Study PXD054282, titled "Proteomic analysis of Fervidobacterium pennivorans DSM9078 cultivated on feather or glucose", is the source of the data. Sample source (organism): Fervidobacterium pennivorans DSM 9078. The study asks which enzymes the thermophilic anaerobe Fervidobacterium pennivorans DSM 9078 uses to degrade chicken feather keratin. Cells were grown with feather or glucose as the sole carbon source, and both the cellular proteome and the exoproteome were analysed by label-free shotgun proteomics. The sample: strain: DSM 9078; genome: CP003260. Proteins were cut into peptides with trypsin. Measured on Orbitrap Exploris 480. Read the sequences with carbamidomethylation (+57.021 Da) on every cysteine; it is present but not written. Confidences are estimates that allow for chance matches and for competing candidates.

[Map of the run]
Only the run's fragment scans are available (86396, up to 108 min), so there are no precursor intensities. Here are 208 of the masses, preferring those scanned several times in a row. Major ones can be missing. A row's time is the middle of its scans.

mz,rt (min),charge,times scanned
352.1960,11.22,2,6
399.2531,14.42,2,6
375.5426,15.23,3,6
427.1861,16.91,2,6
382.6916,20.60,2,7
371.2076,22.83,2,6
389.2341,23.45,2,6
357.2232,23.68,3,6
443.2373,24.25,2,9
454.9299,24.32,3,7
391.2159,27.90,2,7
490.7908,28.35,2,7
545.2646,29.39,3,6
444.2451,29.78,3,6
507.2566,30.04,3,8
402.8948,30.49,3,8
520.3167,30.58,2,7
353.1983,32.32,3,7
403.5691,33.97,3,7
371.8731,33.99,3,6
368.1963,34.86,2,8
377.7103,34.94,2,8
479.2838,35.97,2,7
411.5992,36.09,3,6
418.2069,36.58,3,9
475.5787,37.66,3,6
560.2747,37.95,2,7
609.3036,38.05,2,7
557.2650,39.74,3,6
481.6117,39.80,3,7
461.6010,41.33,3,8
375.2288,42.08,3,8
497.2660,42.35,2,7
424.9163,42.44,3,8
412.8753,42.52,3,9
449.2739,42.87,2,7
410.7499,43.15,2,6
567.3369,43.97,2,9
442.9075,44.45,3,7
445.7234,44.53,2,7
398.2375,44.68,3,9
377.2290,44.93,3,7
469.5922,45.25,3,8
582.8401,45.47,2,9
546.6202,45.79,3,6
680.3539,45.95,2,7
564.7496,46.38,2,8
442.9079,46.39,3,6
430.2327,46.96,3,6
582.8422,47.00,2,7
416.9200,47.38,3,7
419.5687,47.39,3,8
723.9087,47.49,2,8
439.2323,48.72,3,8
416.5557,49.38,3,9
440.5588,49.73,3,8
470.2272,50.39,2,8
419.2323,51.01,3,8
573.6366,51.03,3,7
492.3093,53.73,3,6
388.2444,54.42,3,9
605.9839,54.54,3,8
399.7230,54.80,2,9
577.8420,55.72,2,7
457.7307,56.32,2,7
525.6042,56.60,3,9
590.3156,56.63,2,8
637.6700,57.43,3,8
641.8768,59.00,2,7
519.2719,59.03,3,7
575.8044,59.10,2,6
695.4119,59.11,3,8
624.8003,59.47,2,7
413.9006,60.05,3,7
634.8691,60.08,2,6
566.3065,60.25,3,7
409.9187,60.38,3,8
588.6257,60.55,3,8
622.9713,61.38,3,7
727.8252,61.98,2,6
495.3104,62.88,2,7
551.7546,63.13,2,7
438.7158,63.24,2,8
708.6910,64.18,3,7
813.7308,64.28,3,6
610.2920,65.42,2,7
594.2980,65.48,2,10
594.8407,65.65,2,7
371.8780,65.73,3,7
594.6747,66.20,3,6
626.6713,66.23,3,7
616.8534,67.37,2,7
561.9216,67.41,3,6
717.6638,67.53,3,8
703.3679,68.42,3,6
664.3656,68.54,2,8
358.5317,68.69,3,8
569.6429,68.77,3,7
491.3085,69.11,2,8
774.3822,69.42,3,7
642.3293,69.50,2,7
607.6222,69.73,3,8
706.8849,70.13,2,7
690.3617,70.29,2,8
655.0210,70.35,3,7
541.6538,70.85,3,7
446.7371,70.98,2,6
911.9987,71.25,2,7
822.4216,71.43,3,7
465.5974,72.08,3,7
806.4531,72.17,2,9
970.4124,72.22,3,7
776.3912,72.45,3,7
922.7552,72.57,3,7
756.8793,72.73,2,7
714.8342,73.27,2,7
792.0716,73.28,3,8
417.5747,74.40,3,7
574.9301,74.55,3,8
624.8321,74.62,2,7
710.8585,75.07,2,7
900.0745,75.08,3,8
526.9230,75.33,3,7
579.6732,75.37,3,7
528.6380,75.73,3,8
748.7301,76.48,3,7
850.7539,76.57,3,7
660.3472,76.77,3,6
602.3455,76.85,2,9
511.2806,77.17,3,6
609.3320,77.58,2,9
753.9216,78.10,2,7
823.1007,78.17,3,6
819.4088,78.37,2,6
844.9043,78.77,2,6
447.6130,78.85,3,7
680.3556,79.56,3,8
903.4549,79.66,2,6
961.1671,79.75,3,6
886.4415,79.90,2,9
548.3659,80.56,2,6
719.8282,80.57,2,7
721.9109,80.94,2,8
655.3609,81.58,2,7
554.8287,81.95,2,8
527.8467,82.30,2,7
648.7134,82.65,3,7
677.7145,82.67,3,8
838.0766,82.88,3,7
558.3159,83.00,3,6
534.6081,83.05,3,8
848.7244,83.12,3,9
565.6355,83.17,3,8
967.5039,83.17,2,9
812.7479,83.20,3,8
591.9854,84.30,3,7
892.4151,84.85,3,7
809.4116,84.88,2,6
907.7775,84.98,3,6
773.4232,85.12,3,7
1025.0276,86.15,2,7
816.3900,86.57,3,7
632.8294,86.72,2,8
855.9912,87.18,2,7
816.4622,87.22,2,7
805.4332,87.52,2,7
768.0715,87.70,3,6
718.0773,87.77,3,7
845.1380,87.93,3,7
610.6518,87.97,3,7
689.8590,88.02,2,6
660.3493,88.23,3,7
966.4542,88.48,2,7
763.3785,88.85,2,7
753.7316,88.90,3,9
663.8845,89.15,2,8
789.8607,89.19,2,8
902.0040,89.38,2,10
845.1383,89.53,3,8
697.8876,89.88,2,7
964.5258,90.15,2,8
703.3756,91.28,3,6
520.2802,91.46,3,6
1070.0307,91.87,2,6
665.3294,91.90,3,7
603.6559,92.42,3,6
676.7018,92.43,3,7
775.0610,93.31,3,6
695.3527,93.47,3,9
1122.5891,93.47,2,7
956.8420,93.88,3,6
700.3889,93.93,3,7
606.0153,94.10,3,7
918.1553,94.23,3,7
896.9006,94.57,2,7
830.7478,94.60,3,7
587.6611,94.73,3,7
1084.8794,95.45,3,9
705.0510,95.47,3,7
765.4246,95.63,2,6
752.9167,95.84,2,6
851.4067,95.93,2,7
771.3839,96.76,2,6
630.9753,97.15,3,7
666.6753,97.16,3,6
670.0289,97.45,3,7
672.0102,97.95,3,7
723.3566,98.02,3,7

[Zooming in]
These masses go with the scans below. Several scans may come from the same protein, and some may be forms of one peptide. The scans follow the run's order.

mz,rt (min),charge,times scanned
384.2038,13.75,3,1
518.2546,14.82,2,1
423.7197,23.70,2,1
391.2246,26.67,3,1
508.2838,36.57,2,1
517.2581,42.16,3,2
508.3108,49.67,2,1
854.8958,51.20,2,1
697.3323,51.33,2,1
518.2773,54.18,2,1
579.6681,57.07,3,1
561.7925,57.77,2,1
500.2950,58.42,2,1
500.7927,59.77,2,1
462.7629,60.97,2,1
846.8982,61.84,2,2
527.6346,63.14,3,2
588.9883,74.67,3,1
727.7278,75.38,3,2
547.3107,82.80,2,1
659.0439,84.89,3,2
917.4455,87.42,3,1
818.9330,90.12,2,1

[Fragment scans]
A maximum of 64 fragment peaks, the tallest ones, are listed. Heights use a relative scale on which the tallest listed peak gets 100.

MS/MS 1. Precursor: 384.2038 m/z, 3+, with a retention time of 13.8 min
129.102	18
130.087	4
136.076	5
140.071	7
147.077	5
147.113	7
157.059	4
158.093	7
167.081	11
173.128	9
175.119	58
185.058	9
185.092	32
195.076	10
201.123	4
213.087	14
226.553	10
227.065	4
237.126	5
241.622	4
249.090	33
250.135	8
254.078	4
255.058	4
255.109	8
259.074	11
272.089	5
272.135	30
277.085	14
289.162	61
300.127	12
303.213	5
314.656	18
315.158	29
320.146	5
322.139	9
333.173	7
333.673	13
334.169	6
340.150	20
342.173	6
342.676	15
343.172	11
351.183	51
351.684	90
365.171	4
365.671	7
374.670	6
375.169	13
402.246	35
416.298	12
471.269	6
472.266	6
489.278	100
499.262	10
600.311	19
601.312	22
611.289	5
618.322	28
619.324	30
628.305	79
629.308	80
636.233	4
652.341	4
Candidate: HPDNDGVIKR
Confidence in the match: highly likely
Labelled peaks:
| m/z | ion |
|---|---|
| 175.119 | y1 |
| 303.213 | y2 |
| 416.298 | y3 |
| 636.233 | b6 |
| 158.093 | y1-NH3 |

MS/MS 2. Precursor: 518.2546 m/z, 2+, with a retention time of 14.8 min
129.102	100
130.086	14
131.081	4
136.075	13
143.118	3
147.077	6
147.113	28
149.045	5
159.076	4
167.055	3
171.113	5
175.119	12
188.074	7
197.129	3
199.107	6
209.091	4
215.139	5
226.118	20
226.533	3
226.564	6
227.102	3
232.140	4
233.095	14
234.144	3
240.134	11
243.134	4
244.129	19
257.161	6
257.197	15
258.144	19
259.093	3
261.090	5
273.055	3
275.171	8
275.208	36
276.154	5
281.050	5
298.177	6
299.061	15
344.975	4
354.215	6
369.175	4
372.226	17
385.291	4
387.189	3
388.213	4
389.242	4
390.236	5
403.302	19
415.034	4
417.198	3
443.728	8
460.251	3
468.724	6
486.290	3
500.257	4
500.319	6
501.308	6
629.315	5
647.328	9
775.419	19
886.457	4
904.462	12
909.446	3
Candidate: MEKEEIEK
Confidence in the match: almost certain
Labelled peaks:
| m/z | ion |
|---|---|
| 147.113 | y1 |
| 276.154 | y2 |
| 389.242 | y3 |
| 647.328 | y5 |
| 775.419 | y6 |
| 388.213 | y6^2 |
| 904.462 | y7 |
| 261.090 | b2 |
| 129.102 | y1-H2O |
| 130.086 | y1-NH3 |
| 258.144 | y2-H2O |
| 629.315 | y5-H2O |
| 886.457 | y7-H2O |
| 443.728 | y7-H2O^2 |
| 233.095 | a2 |
| 369.175 | int. EKE-H2O |
| 387.189 | int. EKE |

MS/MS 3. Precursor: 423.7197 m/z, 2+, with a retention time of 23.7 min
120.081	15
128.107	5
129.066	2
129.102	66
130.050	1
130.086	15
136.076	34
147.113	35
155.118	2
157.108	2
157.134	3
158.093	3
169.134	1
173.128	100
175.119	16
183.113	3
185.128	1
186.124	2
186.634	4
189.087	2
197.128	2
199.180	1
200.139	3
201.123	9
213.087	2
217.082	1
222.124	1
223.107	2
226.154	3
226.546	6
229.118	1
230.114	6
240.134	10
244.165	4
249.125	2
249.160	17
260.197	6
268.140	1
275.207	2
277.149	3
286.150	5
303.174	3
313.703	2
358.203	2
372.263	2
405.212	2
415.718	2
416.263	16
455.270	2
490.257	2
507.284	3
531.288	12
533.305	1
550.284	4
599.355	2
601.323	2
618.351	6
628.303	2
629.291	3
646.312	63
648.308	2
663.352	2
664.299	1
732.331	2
Candidate: SIDDIQR
Confidence in the match: almost certain
Labelled peaks:
| m/z | ion |
|---|---|
| 175.119 | y1 |
| 303.174 | y2 |
| 416.263 | y3 |
| 531.288 | y4 |
| 646.312 | y5 |
| 201.123 | b2 |
| 157.108 | y1-H2O |
| 158.093 | y1-NH3 |
| 286.150 | y2-NH3 |
| 628.303 | y5-H2O |
| 629.291 | y5-NH3 |
| 183.113 | b2-H2O |
| 173.128 | a2 |
| 229.118 | int. ID |

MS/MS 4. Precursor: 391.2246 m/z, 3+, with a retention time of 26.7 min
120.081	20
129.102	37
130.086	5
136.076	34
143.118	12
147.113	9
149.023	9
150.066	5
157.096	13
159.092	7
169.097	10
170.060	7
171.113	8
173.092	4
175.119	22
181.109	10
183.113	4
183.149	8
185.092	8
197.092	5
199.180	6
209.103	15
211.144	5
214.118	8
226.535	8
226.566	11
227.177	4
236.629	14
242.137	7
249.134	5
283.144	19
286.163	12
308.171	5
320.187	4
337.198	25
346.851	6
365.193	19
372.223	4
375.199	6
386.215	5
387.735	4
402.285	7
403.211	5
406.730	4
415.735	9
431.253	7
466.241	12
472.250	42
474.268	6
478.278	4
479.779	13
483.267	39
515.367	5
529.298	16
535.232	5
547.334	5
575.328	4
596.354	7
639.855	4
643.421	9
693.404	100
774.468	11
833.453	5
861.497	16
Candidate: VNPSMQIVKR
Confidence in the match: highly likely
Labelled peaks:
| m/z | ion |
|---|---|
| 175.119 | y1 |
| 402.285 | y3 |
| 515.367 | y4 |
| 643.421 | y5 |
| 774.468 | y6 |
| 387.735 | y6^2 |
| 861.497 | y7 |
| 431.253 | y7^2 |
| 479.779 | y8^2 |
| 320.187 | y8^3 |
| 214.118 | b2 |
| 197.092 | b2-NH3 |
Further peaks fit a co-eluting peptide: IGVAHPLPPNR (3+, m/z 390.90): b2 171.113, y3 386.215, b5 478.278, y4 483.267, b6 575.328, y5 596.354, y6 693.404

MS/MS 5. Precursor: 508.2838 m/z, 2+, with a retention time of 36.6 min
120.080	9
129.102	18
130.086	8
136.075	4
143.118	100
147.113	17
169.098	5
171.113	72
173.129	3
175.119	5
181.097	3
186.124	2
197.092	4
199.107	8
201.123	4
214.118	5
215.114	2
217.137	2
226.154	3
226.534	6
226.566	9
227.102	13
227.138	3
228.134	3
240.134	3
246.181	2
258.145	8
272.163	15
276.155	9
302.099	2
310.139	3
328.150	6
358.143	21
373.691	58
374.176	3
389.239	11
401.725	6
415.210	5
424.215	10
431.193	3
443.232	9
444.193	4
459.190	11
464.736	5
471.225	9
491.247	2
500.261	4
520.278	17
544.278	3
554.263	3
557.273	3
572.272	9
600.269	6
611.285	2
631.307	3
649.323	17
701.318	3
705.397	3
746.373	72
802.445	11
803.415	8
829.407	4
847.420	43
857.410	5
Compared with scan 4, the neutral mass is about 156.10 Da lighter. The peaks in common include scan 4's b2. Shifted by that mass, divided by the ion's charge: scan 4's y3 to 246.181 (y2 here), y7 to 705.397 (y6 here), y8^2 to 401.725 (y7^2 here).
Candidate: VNPSMQIVK
Confidence in the match: about even
Labelled peaks:
| m/z | ion |
|---|---|
| 147.113 | y1 |
| 246.181 | y2 |
| 705.397 | y6 |
| 802.445 | y7 |
| 401.725 | y7^2 |
| 214.118 | b2 |
| 129.102 | y1-H2O |
| 130.086 | y1-NH3 |
| 197.092 | b2-NH3 |
| 186.124 | a2 |
Further peaks fit a co-eluting peptide: AVTPEMIEK (2+, m/z 509.27): b2 171.113, y2 276.155, y3 389.239, y4 520.278, y5 649.323, y6 746.373, y7 847.420

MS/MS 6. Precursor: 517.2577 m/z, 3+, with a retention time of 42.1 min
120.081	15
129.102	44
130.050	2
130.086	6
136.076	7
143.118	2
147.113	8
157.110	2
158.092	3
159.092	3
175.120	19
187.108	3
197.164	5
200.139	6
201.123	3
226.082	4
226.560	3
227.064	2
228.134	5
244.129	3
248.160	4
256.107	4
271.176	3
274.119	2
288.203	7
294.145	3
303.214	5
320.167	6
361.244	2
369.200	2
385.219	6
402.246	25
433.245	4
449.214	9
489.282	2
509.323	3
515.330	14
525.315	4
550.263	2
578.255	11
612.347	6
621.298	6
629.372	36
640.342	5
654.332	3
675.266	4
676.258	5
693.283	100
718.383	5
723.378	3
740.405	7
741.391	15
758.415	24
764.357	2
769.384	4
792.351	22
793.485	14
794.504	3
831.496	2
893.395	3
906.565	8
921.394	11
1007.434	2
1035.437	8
Candidate: RYEEDVENINLR
Confidence in the match: almost certain
Labelled peaks:
| m/z | ion |
|---|---|
| 175.120 | y1 |
| 288.203 | y2 |
| 402.246 | y3 |
| 515.330 | y4 |
| 629.372 | y5 |
| 758.415 | y6 |
| 449.214 | b3 |
| 578.255 | b4 |
| 693.283 | b5 |
| 792.351 | b6 |
| 921.394 | b7 |
| 1035.437 | b8 |
| 157.110 | y1-H2O |
| 158.092 | y1-NH3 |
| 271.176 | y2-NH3 |
| 385.219 | y3-NH3 |
| 612.347 | y5-NH3 |
| 740.405 | y6-H2O |
| 741.391 | y6-NH3 |
| 675.266 | b5-H2O |
| 676.258 | b5-NH3 |
| 550.263 | a4 |
| 764.357 | a6 |
| 893.395 | a7 |
| 200.139 | int. NI-CO |
| 228.134 | int. NI |
| 136.076 | immonium Y |

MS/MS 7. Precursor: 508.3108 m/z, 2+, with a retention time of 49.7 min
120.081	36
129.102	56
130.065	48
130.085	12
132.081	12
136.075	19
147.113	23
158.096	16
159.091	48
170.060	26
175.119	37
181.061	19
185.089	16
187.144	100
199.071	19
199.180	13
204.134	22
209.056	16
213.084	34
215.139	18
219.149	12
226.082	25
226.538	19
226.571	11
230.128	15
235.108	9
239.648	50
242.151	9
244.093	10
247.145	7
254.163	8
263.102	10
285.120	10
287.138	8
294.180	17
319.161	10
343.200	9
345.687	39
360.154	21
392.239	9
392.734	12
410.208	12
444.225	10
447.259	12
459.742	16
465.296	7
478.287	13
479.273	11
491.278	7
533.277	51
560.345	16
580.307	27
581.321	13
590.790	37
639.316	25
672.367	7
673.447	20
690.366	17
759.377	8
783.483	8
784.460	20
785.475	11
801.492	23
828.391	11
Candidate: none found

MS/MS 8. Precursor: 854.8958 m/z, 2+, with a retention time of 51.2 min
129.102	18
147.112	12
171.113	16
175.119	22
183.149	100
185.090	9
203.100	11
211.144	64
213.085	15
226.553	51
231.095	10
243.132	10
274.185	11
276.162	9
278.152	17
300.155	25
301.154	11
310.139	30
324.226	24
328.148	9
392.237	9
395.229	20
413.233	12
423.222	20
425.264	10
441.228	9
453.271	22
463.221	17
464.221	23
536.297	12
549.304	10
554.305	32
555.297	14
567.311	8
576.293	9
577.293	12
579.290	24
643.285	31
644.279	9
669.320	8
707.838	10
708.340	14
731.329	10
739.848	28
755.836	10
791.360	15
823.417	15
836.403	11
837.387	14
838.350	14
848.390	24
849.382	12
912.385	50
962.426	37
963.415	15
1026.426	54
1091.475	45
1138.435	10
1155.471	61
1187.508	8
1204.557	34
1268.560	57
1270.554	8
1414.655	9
Candidate: ETPILENGPDGYM[Oxidation]TR
Confidence in the match: almost certain
Labelled peaks:
| m/z | ion |
|---|---|
| 175.119 | y1 |
| 276.162 | y2 |
| 643.285 | y5 |
| 912.385 | y8 |
| 1026.426 | y9 |
| 1155.471 | y10 |
| 1268.560 | y11 |
| 739.848 | y13^2 |
| 231.095 | b2 |
| 328.148 | b3 |
| 441.228 | b4 |
| 579.290 | y5-CH4SO |
| 791.360 | y7-CH4SO |
| 838.350 | y7-NH3 |
| 848.390 | y8-CH4SO |
| 962.426 | y9-CH4SO |
| 1091.475 | y10-CH4SO |
| 1138.435 | y10-NH3 |
| 1204.557 | y11-CH4SO |
| 731.329 | y13-NH3^2 |
| 213.085 | b2-H2O |
| 310.139 | b3-H2O |
| 423.222 | b4-H2O |
| 836.403 | b8-H2O |
| 837.387 | b8-NH3 |
| 203.100 | a2 |
| 300.155 | a3 |
| 324.226 | int. PIL |
| 453.271 | int. PILE |
| 567.311 | int. PILEN |

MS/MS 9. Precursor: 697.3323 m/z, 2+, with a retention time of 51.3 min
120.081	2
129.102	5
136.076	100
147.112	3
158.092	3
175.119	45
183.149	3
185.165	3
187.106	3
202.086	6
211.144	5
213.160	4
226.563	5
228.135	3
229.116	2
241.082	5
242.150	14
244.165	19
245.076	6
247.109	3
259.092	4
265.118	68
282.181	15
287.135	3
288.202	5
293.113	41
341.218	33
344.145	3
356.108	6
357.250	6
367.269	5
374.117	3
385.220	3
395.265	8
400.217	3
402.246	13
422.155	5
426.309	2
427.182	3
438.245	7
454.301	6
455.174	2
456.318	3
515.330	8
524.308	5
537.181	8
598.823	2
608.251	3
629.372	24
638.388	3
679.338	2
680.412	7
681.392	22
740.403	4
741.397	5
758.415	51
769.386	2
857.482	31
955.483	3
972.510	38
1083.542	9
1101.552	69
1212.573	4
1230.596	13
Against scan 6, the neutral mass is about 156.10 Da lighter. Shared peaks include scan 6's y1, y2, y3, y4, y5 and y6. Shifted by that mass: scan 6's b3 to 293.113 (b2 here), b4 to 422.155 (b3 here), b5 to 537.181 (b4 here).
Candidate: YEEDVENINLR
Confidence in the match: almost certain
Labelled peaks:
| m/z | ion |
|---|---|
| 175.119 | y1 |
| 288.202 | y2 |
| 402.246 | y3 |
| 515.330 | y4 |
| 629.372 | y5 |
| 758.415 | y6 |
| 857.482 | y7 |
| 972.510 | y8 |
| 1101.552 | y9 |
| 1230.596 | y10 |
| 293.113 | b2 |
| 422.155 | b3 |
| 537.181 | b4 |
| 158.092 | y1-NH3 |
| 385.220 | y3-NH3 |
| 740.403 | y6-H2O |
| 955.483 | y8-NH3 |
| 1083.542 | y9-H2O |
| 1212.573 | y10-H2O |
| 265.118 | a2 |
| 228.135 | int. NI |
| 229.116 | int. VE |
| 241.082 | int. EE-H2O |
| 245.076 | int. ED |
| 259.092 | int. EE |
| 341.218 | int. INL |
| 344.145 | int. EDV |
| 356.108 | int. EED-H2O |
| 374.117 | int. EED |
| 136.076 | immonium Y |

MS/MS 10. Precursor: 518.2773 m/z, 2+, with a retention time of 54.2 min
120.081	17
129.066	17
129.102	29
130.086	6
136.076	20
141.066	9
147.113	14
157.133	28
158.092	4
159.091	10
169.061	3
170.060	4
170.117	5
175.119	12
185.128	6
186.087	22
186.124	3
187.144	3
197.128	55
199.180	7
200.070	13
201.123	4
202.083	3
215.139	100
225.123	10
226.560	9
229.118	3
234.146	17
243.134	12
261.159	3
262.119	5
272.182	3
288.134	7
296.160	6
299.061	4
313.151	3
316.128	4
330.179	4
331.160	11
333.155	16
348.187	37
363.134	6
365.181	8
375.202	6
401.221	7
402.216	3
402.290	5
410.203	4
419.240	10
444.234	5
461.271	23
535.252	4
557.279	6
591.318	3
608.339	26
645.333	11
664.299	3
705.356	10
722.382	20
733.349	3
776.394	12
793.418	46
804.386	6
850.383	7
Candidate: EIANFLNSK
Confidence in the match: almost certain
Labelled peaks:
| m/z | ion |
|---|---|
| 147.113 | y1 |
| 234.146 | y2 |
| 348.187 | y3 |
| 461.271 | y4 |
| 608.339 | y5 |
| 722.382 | y6 |
| 793.418 | y7 |
| 243.134 | b2 |
| 129.102 | y1-H2O |
| 130.086 | y1-NH3 |
| 330.179 | y3-H2O |
| 331.160 | y3-NH3 |
| 591.318 | y5-NH3 |
| 705.356 | y6-NH3 |
| 776.394 | y7-NH3 |
| 225.123 | b2-H2O |
| 296.160 | b3-H2O |
| 410.203 | b4-H2O |
| 215.139 | a2 |
| 157.133 | int. IA-CO |
| 158.092 | int. AN-CO |
| 185.128 | int. IA |
| 186.087 | int. AN |
| 202.083 | int. NS |
| 261.159 | int. FL |
| 262.119 | int. NF |
| 333.155 | int. ANF |
| 375.202 | int. NFL |
| 120.081 | immonium F |

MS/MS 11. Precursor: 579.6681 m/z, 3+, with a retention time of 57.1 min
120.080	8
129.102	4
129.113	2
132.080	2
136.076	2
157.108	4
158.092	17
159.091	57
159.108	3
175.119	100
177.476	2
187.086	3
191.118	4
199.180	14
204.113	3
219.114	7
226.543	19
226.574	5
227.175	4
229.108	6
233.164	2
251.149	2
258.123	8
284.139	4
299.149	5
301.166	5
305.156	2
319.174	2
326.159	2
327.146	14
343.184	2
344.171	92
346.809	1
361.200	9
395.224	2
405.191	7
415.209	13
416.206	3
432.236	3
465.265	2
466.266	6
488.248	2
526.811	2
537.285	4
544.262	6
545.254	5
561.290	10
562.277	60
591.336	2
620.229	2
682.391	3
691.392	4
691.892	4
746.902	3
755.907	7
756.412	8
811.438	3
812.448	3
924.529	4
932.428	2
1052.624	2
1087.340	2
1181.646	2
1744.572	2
Candidate: LIESIEKLEEHLKR
Confidence in the match: more likely than not
Other contenders: LLESIEKLEEHLKR [less likely]
I/L variants: identical fragment masses.
Labelled peaks under the best match:
| m/z | ion |
|---|---|
| 175.119 | y1 |
| 682.391 | y5 |
| 811.438 | y6 |
| 924.529 | y7 |
| 1052.624 | y8 |
| 526.811 | y8^2 |
| 1181.646 | y9 |
| 591.336 | y9^2 |
| 691.392 | y11^2 |
| 755.907 | y12^2 |
| 812.448 | y13^2 |
| 227.175 | b2 |
| 157.108 | y1-H2O |
| 158.092 | y1-NH3 |
| 746.902 | y12-H2O^2 |
| 199.180 | a2 |
| 129.113 | immonium R |
| 691.892 | y11^2 iso1 |
| 756.412 | y12^2 iso1 |

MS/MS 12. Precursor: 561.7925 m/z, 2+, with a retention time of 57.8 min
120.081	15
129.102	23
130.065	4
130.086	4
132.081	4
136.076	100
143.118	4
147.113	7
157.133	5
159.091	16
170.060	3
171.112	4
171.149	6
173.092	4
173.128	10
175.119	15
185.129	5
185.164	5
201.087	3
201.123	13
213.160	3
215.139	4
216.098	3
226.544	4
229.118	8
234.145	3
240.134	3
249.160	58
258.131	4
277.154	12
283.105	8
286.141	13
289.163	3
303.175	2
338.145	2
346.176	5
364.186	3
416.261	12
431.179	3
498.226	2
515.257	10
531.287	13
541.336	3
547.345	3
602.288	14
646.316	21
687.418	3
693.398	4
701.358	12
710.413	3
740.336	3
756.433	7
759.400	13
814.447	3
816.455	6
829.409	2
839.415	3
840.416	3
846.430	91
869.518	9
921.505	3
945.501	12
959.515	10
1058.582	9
Relative to scan 3, the neutral mass is about 276.15 Da heavier. Recurring here: scan 3's y1, y2, y3, y4 and y5.
Candidate: YLSIDDIQR
Confidence in the match: almost certain
Labelled peaks:
| m/z | ion |
|---|---|
| 175.119 | y1 |
| 303.175 | y2 |
| 416.261 | y3 |
| 531.287 | y4 |
| 646.316 | y5 |
| 759.400 | y6 |
| 846.430 | y7 |
| 959.515 | y8 |
| 277.154 | b2 |
| 364.186 | b3 |
| 829.409 | y7-NH3 |
| 346.176 | b3-H2O |
| 249.160 | a2 |
| 173.128 | int. LS-CO |
| 201.123 | int. LS |
| 229.118 | int. ID |
| 431.179 | int. SIDD |
| 136.076 | immonium Y |
Further peaks fit a co-eluting peptide: IGDIVEIEESRPLSK (3+, m/z 562.31): y1 147.113, b2 171.112, y2 234.145, b3 286.141, y6 687.418, y7 816.455, y8 945.501, y9 1058.582

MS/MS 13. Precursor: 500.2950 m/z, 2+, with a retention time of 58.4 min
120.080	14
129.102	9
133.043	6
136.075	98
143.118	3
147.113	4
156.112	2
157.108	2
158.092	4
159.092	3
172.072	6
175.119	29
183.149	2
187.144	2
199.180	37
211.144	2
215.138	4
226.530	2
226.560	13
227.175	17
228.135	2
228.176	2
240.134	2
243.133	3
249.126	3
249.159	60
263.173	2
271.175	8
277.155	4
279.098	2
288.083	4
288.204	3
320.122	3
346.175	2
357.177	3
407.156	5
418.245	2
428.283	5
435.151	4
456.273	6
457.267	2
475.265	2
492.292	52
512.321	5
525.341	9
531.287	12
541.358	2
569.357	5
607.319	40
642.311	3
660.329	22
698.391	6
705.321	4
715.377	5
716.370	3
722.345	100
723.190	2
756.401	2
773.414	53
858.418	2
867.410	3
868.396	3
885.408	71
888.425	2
Candidate: LLLENIER
Confidence in the match: about even
Other contenders: LLLENLER [less likely]
I/L variants: identical fragment masses.
Labelled peaks under the best match:
| m/z | ion |
|---|---|
| 175.119 | y1 |
| 531.287 | y4 |
| 660.329 | y5 |
| 773.414 | y6 |
| 227.175 | b2 |
| 157.108 | y1-H2O |
| 158.092 | y1-NH3 |
| 199.180 | a2 |
| 357.177 | int. LEN |
Further peaks fit a co-eluting peptide: IYDDGFLR (2+, m/z 499.75): b2 277.155, y2 288.204, y4 492.292, y5 607.319, y6 722.345, y7 885.408

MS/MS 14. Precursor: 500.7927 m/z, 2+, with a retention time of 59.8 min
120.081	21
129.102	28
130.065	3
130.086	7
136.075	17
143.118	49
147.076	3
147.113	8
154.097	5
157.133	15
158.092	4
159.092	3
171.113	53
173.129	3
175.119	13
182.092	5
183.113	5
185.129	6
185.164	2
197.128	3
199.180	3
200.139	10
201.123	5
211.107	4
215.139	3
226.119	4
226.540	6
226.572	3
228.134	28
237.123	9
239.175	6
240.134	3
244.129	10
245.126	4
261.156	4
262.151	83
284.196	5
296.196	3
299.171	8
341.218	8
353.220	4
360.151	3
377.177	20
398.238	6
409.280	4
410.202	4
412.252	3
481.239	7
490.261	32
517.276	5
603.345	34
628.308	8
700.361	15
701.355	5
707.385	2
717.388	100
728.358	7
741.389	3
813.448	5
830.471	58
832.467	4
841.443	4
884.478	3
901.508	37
Candidate: VAINLLDSR
Confidence in the match: almost certain
Labelled peaks:
| m/z | ion |
|---|---|
| 175.119 | y1 |
| 262.151 | y2 |
| 377.177 | y3 |
| 490.261 | y4 |
| 603.345 | y5 |
| 717.388 | y6 |
| 830.471 | y7 |
| 901.508 | y8 |
| 171.113 | b2 |
| 284.196 | b3 |
| 398.238 | b4 |
| 158.092 | y1-NH3 |
| 245.126 | y2-NH3 |
| 360.151 | y3-NH3 |
| 237.123 | y4-NH3^2 |
| 700.361 | y6-NH3 |
| 813.448 | y7-NH3 |
| 884.478 | y8-NH3 |
| 143.118 | a2 |
| 157.133 | int. AI-CO |
| 185.129 | int. AI |
| 200.139 | int. IN-CO |
| 228.134 | int. IN |
| 299.171 | int. AIN |
| 341.218 | int. INL |
| 412.252 | int. AINL |

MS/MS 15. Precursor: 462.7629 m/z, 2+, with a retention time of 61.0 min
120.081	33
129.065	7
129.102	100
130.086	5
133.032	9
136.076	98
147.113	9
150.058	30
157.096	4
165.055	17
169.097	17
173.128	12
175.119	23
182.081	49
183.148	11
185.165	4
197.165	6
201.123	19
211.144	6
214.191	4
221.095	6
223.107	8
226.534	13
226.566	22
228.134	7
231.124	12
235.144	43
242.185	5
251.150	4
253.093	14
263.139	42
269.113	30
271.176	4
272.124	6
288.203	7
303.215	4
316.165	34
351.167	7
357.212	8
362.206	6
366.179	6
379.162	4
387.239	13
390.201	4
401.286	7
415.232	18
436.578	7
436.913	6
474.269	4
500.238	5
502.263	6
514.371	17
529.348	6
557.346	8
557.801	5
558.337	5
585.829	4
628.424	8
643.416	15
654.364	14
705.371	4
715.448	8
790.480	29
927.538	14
Candidate: KIPAFVSY
Confidence in the match: about even
Labelled peaks:
| m/z | ion |
|---|---|
| 182.081 | y1 |
| 269.113 | y2 |
| 242.185 | b2 |
| 557.346 | b5 |
| 214.191 | a2 |
| 529.348 | a5 |
| 316.165 | int. PAF |
| 415.232 | int. PAFV |
| 502.263 | int. PAFVS |
| 120.081 | immonium F |
| 136.076 | immonium Y |

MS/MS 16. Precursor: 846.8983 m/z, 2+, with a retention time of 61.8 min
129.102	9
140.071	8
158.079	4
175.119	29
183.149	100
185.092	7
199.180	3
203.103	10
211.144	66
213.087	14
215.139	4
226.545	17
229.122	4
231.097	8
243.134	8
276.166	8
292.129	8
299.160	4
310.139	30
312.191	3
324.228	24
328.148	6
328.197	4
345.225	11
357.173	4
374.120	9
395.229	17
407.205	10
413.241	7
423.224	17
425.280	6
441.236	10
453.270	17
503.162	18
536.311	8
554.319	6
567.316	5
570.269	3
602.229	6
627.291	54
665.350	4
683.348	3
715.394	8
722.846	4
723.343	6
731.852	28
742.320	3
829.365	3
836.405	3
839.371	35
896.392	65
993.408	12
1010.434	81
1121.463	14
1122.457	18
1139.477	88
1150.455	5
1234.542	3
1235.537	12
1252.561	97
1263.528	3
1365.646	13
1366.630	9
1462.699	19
Compared with scan 8, this peptide measures about 16.00 Da lighter. The peaks in common include scan 8's b2, b3, b4, y1 and y2. Shifted by that mass: that scan's y5 to 627.291, y8 to 896.392, y9 to 1010.434, y10 to 1139.477, y11 to 1252.561.
Candidate: ETPILENGPDGYMTR
Confidence in the match: almost certain
Labelled peaks:
| m/z | ion |
|---|---|
| 175.119 | y1 |
| 276.166 | y2 |
| 407.205 | y3 |
| 570.269 | y4 |
| 627.291 | y5 |
| 742.320 | y6 |
| 839.371 | y7 |
| 896.392 | y8 |
| 1010.434 | y9 |
| 1139.477 | y10 |
| 1252.561 | y11 |
| 1365.646 | y12 |
| 1462.699 | y13 |
| 731.852 | y13^2 |
| 231.097 | b2 |
| 328.148 | b3 |
| 441.236 | b4 |
| 554.319 | b5 |
| 993.408 | y9-NH3 |
| 1121.463 | y10-H2O |
| 1122.457 | y10-NH3 |
| 1234.542 | y11-H2O |
| 1235.537 | y11-NH3 |
| 722.846 | y13-H2O^2 |
| 723.343 | y13-NH3^2 |
| 213.087 | b2-H2O |
| 310.139 | b3-H2O |
| 423.224 | b4-H2O |
| 536.311 | b5-H2O |
| 665.350 | b6-H2O |
| 203.103 | a2 |
| 413.241 | a4 |
| 183.149 | int. PI-CO |
| 211.144 | int. PI |
| 215.139 | int. LE-CO |
| 243.134 | int. LE |
| 312.191 | int. TPI |
| 324.228 | int. PIL |
| 357.173 | int. LEN |
| 453.270 | int. PILE |
| 567.316 | int. PILEN |

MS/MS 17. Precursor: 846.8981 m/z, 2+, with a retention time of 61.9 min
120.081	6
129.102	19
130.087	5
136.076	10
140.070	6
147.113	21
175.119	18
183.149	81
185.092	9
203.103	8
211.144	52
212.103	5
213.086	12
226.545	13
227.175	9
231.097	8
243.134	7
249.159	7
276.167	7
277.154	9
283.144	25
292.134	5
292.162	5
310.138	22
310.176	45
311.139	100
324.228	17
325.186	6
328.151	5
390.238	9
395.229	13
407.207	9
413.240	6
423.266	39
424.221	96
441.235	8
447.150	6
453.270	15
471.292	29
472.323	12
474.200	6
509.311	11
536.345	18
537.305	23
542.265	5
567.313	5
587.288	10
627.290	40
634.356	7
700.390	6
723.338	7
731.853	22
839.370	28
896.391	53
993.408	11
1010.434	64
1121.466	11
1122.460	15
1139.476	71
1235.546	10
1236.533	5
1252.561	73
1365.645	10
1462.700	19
The same precursor as scan 16 and at about the same time. Recurring here: scan 16's y7, y8, y9, y10, y11, y12, y13 and y13^2.
Candidate: ETPILENGPDGYMTR
Confidence in the match: almost certain
Labelled peaks:
| m/z | ion |
|---|---|
| 175.119 | y1 |
| 276.167 | y2 |
| 407.207 | y3 |
| 627.290 | y5 |
| 839.370 | y7 |
| 896.391 | y8 |
| 1010.434 | y9 |
| 1139.476 | y10 |
| 1252.561 | y11 |
| 1365.645 | y12 |
| 1462.700 | y13 |
| 731.853 | y13^2 |
| 231.097 | b2 |
| 328.151 | b3 |
| 441.235 | b4 |
| 993.408 | y9-NH3 |
| 1121.466 | y10-H2O |
| 1122.460 | y10-NH3 |
| 1235.546 | y11-NH3 |
| 723.338 | y13-NH3^2 |
| 213.086 | b2-H2O |
| 310.138 | b3-H2O |
| 203.103 | a2 |
| 413.240 | a4 |
| 183.149 | int. PI-CO |
| 211.144 | int. PI |
| 227.175 | int. IL |
| 243.134 | int. LE |
| 324.228 | int. PIL |
| 453.270 | int. PILE |
| 567.313 | int. PILEN |
| 136.076 | immonium Y |

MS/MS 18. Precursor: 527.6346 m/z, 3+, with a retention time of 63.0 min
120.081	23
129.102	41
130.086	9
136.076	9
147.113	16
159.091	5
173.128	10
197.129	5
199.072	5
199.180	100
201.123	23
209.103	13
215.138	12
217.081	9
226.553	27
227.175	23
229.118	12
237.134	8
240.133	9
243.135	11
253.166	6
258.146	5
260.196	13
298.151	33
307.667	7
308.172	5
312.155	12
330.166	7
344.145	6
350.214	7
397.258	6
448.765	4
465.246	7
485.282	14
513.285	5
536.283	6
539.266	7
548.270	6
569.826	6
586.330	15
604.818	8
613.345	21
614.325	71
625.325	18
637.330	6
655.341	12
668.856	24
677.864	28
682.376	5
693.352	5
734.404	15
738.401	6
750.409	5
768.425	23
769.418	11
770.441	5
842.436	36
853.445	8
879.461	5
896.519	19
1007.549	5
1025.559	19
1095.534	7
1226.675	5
Candidate: LIESIEKLEEHLK
Confidence in the match: more likely than not
Other contenders: LLESIEKLEEHLK [less likely]
I/L variants: identical fragment masses.
Labelled peaks under the best match:
| m/z | ion |
|---|---|
| 147.113 | y1 |
| 260.196 | y2 |
| 397.258 | y3 |
| 655.341 | y5 |
| 768.425 | y6 |
| 896.519 | y7 |
| 448.765 | y7^2 |
| 1025.559 | y8 |
| 513.285 | y8^2 |
| 569.826 | y9^2 |
| 613.345 | y10^2 |
| 677.864 | y11^2 |
| 734.404 | y12^2 |
| 227.175 | b2 |
| 129.102 | y1-H2O |
| 130.086 | y1-NH3 |
| 637.330 | y5-H2O |
| 750.409 | y6-H2O |
| 1007.549 | y8-H2O |
| 668.856 | y11-H2O^2 |
| 199.180 | a2 |
| 173.128 | int. SI-CO |
| 199.072 | int. ES-H2O |
| 201.123 | int. SI |
| 215.138 | int. IE-CO |
| 217.081 | int. ES |
| 240.133 | int. EK-H2O |
| 243.135 | int. IE |
| 258.146 | int. EK |
| 312.155 | int. IES-H2O |
| 330.166 | int. IES |

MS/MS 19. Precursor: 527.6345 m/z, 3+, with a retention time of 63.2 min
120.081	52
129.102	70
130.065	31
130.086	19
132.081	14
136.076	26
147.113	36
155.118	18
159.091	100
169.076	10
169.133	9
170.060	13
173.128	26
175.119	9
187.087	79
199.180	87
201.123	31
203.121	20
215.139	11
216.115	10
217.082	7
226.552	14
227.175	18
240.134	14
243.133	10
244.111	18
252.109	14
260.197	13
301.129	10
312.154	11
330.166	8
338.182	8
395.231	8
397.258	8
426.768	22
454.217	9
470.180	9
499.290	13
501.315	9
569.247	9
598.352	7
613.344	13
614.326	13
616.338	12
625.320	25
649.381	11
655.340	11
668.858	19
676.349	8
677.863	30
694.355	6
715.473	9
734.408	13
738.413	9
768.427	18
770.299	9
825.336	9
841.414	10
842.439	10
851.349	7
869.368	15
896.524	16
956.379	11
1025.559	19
Candidate: LIESIEKLEEHLK
Confidence in the match: more likely than not
Other contenders: LLESIEKLEEHLK [less likely]
I/L variants: identical fragment masses.
Labelled peaks under the best match:
| m/z | ion |
|---|---|
| 147.113 | y1 |
| 260.197 | y2 |
| 397.258 | y3 |
| 655.340 | y5 |
| 768.427 | y6 |
| 896.524 | y7 |
| 1025.559 | y8 |
| 613.344 | y10^2 |
| 677.863 | y11^2 |
| 734.408 | y12^2 |
| 227.175 | b2 |
| 129.102 | y1-H2O |
| 130.086 | y1-NH3 |
| 668.858 | y11-H2O^2 |
| 199.180 | a2 |
| 312.154 | int. IES-H2O |
| 330.166 | int. IES |

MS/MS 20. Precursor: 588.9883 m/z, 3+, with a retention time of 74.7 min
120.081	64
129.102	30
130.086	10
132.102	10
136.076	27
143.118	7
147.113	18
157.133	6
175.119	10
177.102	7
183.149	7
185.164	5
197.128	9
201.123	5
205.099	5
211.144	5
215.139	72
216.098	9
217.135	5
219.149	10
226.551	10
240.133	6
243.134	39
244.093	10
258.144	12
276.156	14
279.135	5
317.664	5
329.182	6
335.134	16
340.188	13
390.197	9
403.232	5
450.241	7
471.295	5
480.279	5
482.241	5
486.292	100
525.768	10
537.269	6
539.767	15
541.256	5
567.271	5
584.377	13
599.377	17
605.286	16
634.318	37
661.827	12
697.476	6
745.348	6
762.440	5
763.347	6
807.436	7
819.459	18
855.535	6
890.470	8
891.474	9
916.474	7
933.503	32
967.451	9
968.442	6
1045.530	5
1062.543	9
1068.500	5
Candidate: KQTILLTGFEPFGGEK
Confidence in the match: almost certain
Labelled peaks:
| m/z | ion |
|---|---|
| 147.113 | y1 |
| 276.156 | y2 |
| 390.197 | y4 |
| 537.269 | y5 |
| 634.318 | y6 |
| 317.664 | y6^2 |
| 967.451 | y9 |
| 1068.500 | y10 |
| 471.295 | b4 |
| 584.377 | b5 |
| 855.535 | b8 |
| 129.102 | y1-H2O |
| 130.086 | y1-NH3 |
| 258.144 | y2-H2O |
| 745.348 | y7-H2O |
| 240.133 | b2-NH3 |
| 120.081 | b2-H2O^2 |
| 244.093 | int. GGE |

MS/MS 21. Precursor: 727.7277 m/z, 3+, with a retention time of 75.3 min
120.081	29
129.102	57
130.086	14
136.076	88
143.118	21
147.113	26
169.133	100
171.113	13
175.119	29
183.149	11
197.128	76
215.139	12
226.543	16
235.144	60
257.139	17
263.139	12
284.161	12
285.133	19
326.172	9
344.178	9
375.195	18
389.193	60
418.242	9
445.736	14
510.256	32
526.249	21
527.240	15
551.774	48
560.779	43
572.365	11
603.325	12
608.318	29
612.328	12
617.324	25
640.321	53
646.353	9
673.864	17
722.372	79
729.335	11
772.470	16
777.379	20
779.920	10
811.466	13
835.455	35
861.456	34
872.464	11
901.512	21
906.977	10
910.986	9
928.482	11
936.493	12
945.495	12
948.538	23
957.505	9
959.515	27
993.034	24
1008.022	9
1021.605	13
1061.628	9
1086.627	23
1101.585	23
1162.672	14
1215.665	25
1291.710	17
Candidate: HFQNIHIETLILPVSYEK
Confidence in the match: almost certain
Labelled peaks:
| m/z | ion |
|---|---|
| 147.113 | y1 |
| 526.249 | y4 |
| 722.372 | y6 |
| 835.455 | y7 |
| 948.538 | y8 |
| 1061.628 | y9 |
| 1162.672 | y10 |
| 1291.710 | y11 |
| 285.133 | b2 |
| 527.240 | b4 |
| 640.321 | b5 |
| 777.379 | b6 |
| 389.193 | b6^2 |
| 445.736 | b7^2 |
| 510.256 | b8^2 |
| 560.779 | b9^2 |
| 617.324 | b10^2 |
| 673.864 | b11^2 |
| 129.102 | y1-H2O |
| 130.086 | y1-NH3 |
| 551.774 | b9-H2O^2 |
| 608.318 | b10-H2O^2 |
| 257.139 | a2 |
| 612.328 | a5 |
| 169.133 | int. PV-CO |
| 197.128 | int. PV |
| 215.139 | int. TL |
| 284.161 | int. PVS |
| 120.081 | immonium F |
| 136.076 | immonium Y |

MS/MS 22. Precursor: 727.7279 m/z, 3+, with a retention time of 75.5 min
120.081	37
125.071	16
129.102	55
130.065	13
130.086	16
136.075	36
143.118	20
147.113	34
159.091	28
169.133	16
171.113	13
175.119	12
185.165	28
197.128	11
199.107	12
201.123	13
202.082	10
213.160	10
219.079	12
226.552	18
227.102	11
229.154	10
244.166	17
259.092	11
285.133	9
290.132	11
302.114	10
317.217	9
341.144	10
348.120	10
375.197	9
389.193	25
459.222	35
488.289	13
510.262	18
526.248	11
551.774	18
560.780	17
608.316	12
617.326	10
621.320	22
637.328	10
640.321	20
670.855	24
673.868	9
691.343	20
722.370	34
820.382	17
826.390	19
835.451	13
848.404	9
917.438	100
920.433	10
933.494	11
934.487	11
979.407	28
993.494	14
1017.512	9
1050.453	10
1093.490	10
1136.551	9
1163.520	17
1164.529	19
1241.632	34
Same precursor as scan 21 and at about the same time. Recurring here: scan 21's b8^2, b9^2, b10^2, b11^2, y1, y4, y6 and y7.
Candidate: HFQNIHIETLILPVSYEK
Confidence in the match: almost certain
Labelled peaks:
| m/z | ion |
|---|---|
| 147.113 | y1 |
| 526.248 | y4 |
| 722.370 | y6 |
| 835.451 | y7 |
| 285.133 | b2 |
| 640.321 | b5 |
| 389.193 | b6^2 |
| 510.262 | b8^2 |
| 560.780 | b9^2 |
| 617.326 | b10^2 |
| 673.868 | b11^2 |
| 129.102 | y1-H2O |
| 130.086 | y1-NH3 |
| 551.774 | b9-H2O^2 |
| 608.316 | b10-H2O^2 |
| 120.081 | immonium F |
| 136.075 | immonium Y |
Further peaks fit a co-eluting peptide: WDYGKDVDIAVPENMEGIK (3+, m/z 727.02): b2 302.114, y3 317.217, y6 691.343, y7 820.382, y8 917.438

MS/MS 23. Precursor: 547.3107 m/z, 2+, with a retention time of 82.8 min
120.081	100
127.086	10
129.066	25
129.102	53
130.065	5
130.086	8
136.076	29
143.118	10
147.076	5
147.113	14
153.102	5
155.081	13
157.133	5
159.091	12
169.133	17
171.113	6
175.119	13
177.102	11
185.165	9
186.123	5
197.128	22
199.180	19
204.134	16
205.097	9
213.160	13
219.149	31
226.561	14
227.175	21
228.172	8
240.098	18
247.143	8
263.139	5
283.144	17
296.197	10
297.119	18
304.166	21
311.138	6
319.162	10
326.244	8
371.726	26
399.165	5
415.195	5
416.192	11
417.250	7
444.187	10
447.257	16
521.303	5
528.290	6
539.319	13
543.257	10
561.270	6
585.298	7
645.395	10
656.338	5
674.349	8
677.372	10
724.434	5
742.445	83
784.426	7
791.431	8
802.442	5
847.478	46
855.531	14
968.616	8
Candidate: FVGLQNFLR
Confidence in the match: highly likely
Labelled peaks:
| m/z | ion |
|---|---|
| 175.119 | y1 |
| 677.372 | y5 |
| 847.478 | y7 |
| 247.143 | b2 |
| 304.166 | b3 |
| 417.250 | b4 |
| 219.149 | a2 |
| 120.081 | immonium F |

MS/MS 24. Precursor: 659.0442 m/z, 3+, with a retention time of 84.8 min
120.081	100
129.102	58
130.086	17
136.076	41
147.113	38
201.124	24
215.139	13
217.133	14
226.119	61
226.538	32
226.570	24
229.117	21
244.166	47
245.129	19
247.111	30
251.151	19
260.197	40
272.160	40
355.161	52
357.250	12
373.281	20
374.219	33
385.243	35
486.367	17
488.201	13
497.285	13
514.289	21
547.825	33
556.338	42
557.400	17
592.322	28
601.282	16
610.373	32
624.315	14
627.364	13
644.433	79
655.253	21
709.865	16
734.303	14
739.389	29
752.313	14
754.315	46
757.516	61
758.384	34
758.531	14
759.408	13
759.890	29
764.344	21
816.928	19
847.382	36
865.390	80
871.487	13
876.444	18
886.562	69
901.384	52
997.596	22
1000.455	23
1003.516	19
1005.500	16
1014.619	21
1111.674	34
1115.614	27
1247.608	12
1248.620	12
Candidate: HVLFIHLPFLPEQVASK
Confidence in the match: about even
Labelled peaks:
| m/z | ion |
|---|---|
| 147.113 | y1 |
| 871.487 | y8 |
| 1115.614 | y10 |
| 497.285 | b4 |
| 610.373 | b5 |
| 374.219 | b6^2 |
| 129.102 | y1-H2O |
| 130.086 | y1-NH3 |
| 120.081 | immonium F |
Further peaks fit a co-eluting peptide: IDDKEYTPQEISALILK (3+, m/z 659.36): b2 229.117, y2 260.197, y3 373.281, y4 486.367, y5 557.400, b5 601.282, y6 644.433, y7 757.516, b6 764.344, b7 865.390, y8 886.562, y9 1014.619, y10 1111.674

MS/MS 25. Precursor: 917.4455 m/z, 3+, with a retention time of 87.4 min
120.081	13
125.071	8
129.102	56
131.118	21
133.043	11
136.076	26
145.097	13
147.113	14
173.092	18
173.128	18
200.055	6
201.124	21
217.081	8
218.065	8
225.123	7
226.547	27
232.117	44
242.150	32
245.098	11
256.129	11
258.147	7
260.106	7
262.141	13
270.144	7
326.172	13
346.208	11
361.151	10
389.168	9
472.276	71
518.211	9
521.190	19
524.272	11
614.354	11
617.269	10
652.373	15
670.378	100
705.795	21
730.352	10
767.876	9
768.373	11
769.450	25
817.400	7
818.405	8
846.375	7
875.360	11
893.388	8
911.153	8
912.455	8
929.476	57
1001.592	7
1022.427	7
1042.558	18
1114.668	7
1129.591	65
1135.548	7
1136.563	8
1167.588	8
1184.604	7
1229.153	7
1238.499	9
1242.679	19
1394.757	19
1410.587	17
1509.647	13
Candidate: no peptide assigned
Some peaks fit a peptide that may have been co-isolated: ATTDFDELKNCDVISICVPTPLDK (3+, m/z 917.78): y1 147.113, b2 173.092, y2 262.141, b4 389.168, y4 472.276, y6 670.378, y7 769.450, b8 893.388, y8 929.476, y9 1042.558, y10 1129.591, y11 1242.679, b12 1410.587, b13 1509.647

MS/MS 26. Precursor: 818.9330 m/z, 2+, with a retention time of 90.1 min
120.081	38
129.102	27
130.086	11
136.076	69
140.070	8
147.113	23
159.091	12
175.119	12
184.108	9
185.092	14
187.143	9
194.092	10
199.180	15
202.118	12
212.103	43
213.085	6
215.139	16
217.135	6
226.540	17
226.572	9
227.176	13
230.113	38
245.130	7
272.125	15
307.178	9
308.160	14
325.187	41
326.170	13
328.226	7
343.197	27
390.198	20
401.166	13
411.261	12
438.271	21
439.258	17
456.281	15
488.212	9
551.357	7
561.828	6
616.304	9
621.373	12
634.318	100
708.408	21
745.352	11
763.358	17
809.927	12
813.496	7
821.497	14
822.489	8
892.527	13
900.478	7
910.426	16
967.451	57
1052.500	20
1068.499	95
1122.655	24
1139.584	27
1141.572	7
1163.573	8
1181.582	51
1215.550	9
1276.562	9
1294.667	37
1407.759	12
Against scan 20, the neutral mass is about 128.09 Da lighter. Shared peaks include that scan's y1, y4, y6, y9 and y10. Moved by the same mass: scan 20's b4 to 343.197 (b3 here), b5 to 456.281 (b4 here).
Candidate: QTILLTGFEPFGGEK
Confidence in the match: almost certain
Labelled peaks:
| m/z | ion |
|---|---|
| 147.113 | y1 |
| 390.198 | y4 |
| 634.318 | y6 |
| 763.358 | y7 |
| 910.426 | y8 |
| 967.451 | y9 |
| 1068.499 | y10 |
| 1181.582 | y11 |
| 1294.667 | y12 |
| 1407.759 | y13 |
| 230.113 | b2 |
| 343.197 | b3 |
| 456.281 | b4 |
| 129.102 | y1-H2O |
| 130.086 | y1-NH3 |
| 616.304 | y6-H2O |
| 745.352 | y7-H2O |
| 1163.573 | y11-H2O |
| 212.103 | b2-H2O |
| 213.085 | b2-NH3 |
| 325.187 | b3-H2O |
| 326.170 | b3-NH3 |
| 438.271 | b4-H2O |
| 439.258 | b4-NH3 |
| 551.357 | b5-H2O |
| 202.118 | a2 |
| 809.927 | prec-H2O^2 |
| 187.143 | int. TI-CO |
| 199.180 | int. IL-CO |
| 215.139 | int. TI |
| 217.135 | int. PF-CO |
| 227.176 | int. IL |
| 245.130 | int. PF |
| 488.212 | int. PFGGE |
| 120.081 | immonium F |

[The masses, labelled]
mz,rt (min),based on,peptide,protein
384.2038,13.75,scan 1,HPDNDGVIKR,Pyroglutamyl-peptidase I (H9UCI2)
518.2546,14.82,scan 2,MEKEEIEK,Uncharacterized protein (H9U9L5)
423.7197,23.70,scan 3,SIDDIQR,Uncharacterized protein (H9U9L5)
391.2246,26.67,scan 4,VNPSMQIVKR,Pyroglutamyl-peptidase I (H9UCI2)
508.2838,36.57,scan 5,VNPSMQIVK (uncertain),"Pyroglutamyl-peptidase I (H9UCI2), if the peptide is right"
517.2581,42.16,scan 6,RYEEDVENINLR,Uncharacterized protein (H9U9L5)
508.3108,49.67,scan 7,unknown,-
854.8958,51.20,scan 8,ETPILENGPDGYM[Oxidation]TR,Pyroglutamyl-peptidase I (H9UCI2)
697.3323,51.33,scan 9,YEEDVENINLR,Uncharacterized protein (H9U9L5)
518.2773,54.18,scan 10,EIANFLNSK,Pyroglutamyl-peptidase I (H9UCI2)
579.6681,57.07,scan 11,LIESIEKLEEHLKR (I or L uncertain),Uncharacterized protein (H9U9L5)
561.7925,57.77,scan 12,YLSIDDIQR,Uncharacterized protein (H9U9L5)
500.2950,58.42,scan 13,LLLENIER (uncertain),"Pyroglutamyl-peptidase I (H9UCI2), if the peptide is right"
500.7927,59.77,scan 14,VAINLLDSR,Pyroglutamyl-peptidase I (H9UCI2)
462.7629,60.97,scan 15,KIPAFVSY (uncertain),"Pyroglutamyl-peptidase I (H9UCI2), if the peptide is right"
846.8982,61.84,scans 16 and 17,ETPILENGPDGYMTR,Pyroglutamyl-peptidase I (H9UCI2)
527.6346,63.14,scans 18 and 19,LIESIEKLEEHLK (I or L uncertain),Uncharacterized protein (H9U9L5)
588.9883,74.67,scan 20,KQTILLTGFEPFGGEK,Pyroglutamyl-peptidase I (H9UCI2)
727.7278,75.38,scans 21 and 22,HFQNIHIETLILPVSYEK,Pyroglutamyl-peptidase I (H9UCI2)
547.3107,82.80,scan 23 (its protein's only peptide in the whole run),FVGLQNFLR,"Carbohydrate ABC transporter membrane protein 1, CUT1 family (H9UE87) (rests on one peptide)"
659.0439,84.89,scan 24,HVLFIHLPFLPEQVASK (uncertain),"Pyroglutamyl-peptidase I (H9UCI2), if the peptide is right"
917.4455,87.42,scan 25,unknown,-
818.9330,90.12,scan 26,QTILLTGFEPFGGEK,Pyroglutamyl-peptidase I (H9UCI2)

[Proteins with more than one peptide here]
- Scans 1, 4, 8, 10, 14, 16, 17, 20, 21, 22 and 26: 8 peptides of Pyroglutamyl-peptidase I (Ferpe_1124, H9UCI2). These scans cover residues 7-32, 37-54, 88-121 and 126-134 of its 214 residues. Scans 5, 13, 15 and 24 may belong here too.
- Scans 2, 3, 6, 9, 11, 12, 18 and 19: 7 peptides of Uncharacterized protein (Ferpe_0046, H9U9L5). These scans cover residues 1-8, 10-34 and 78-86 of its 116 residues.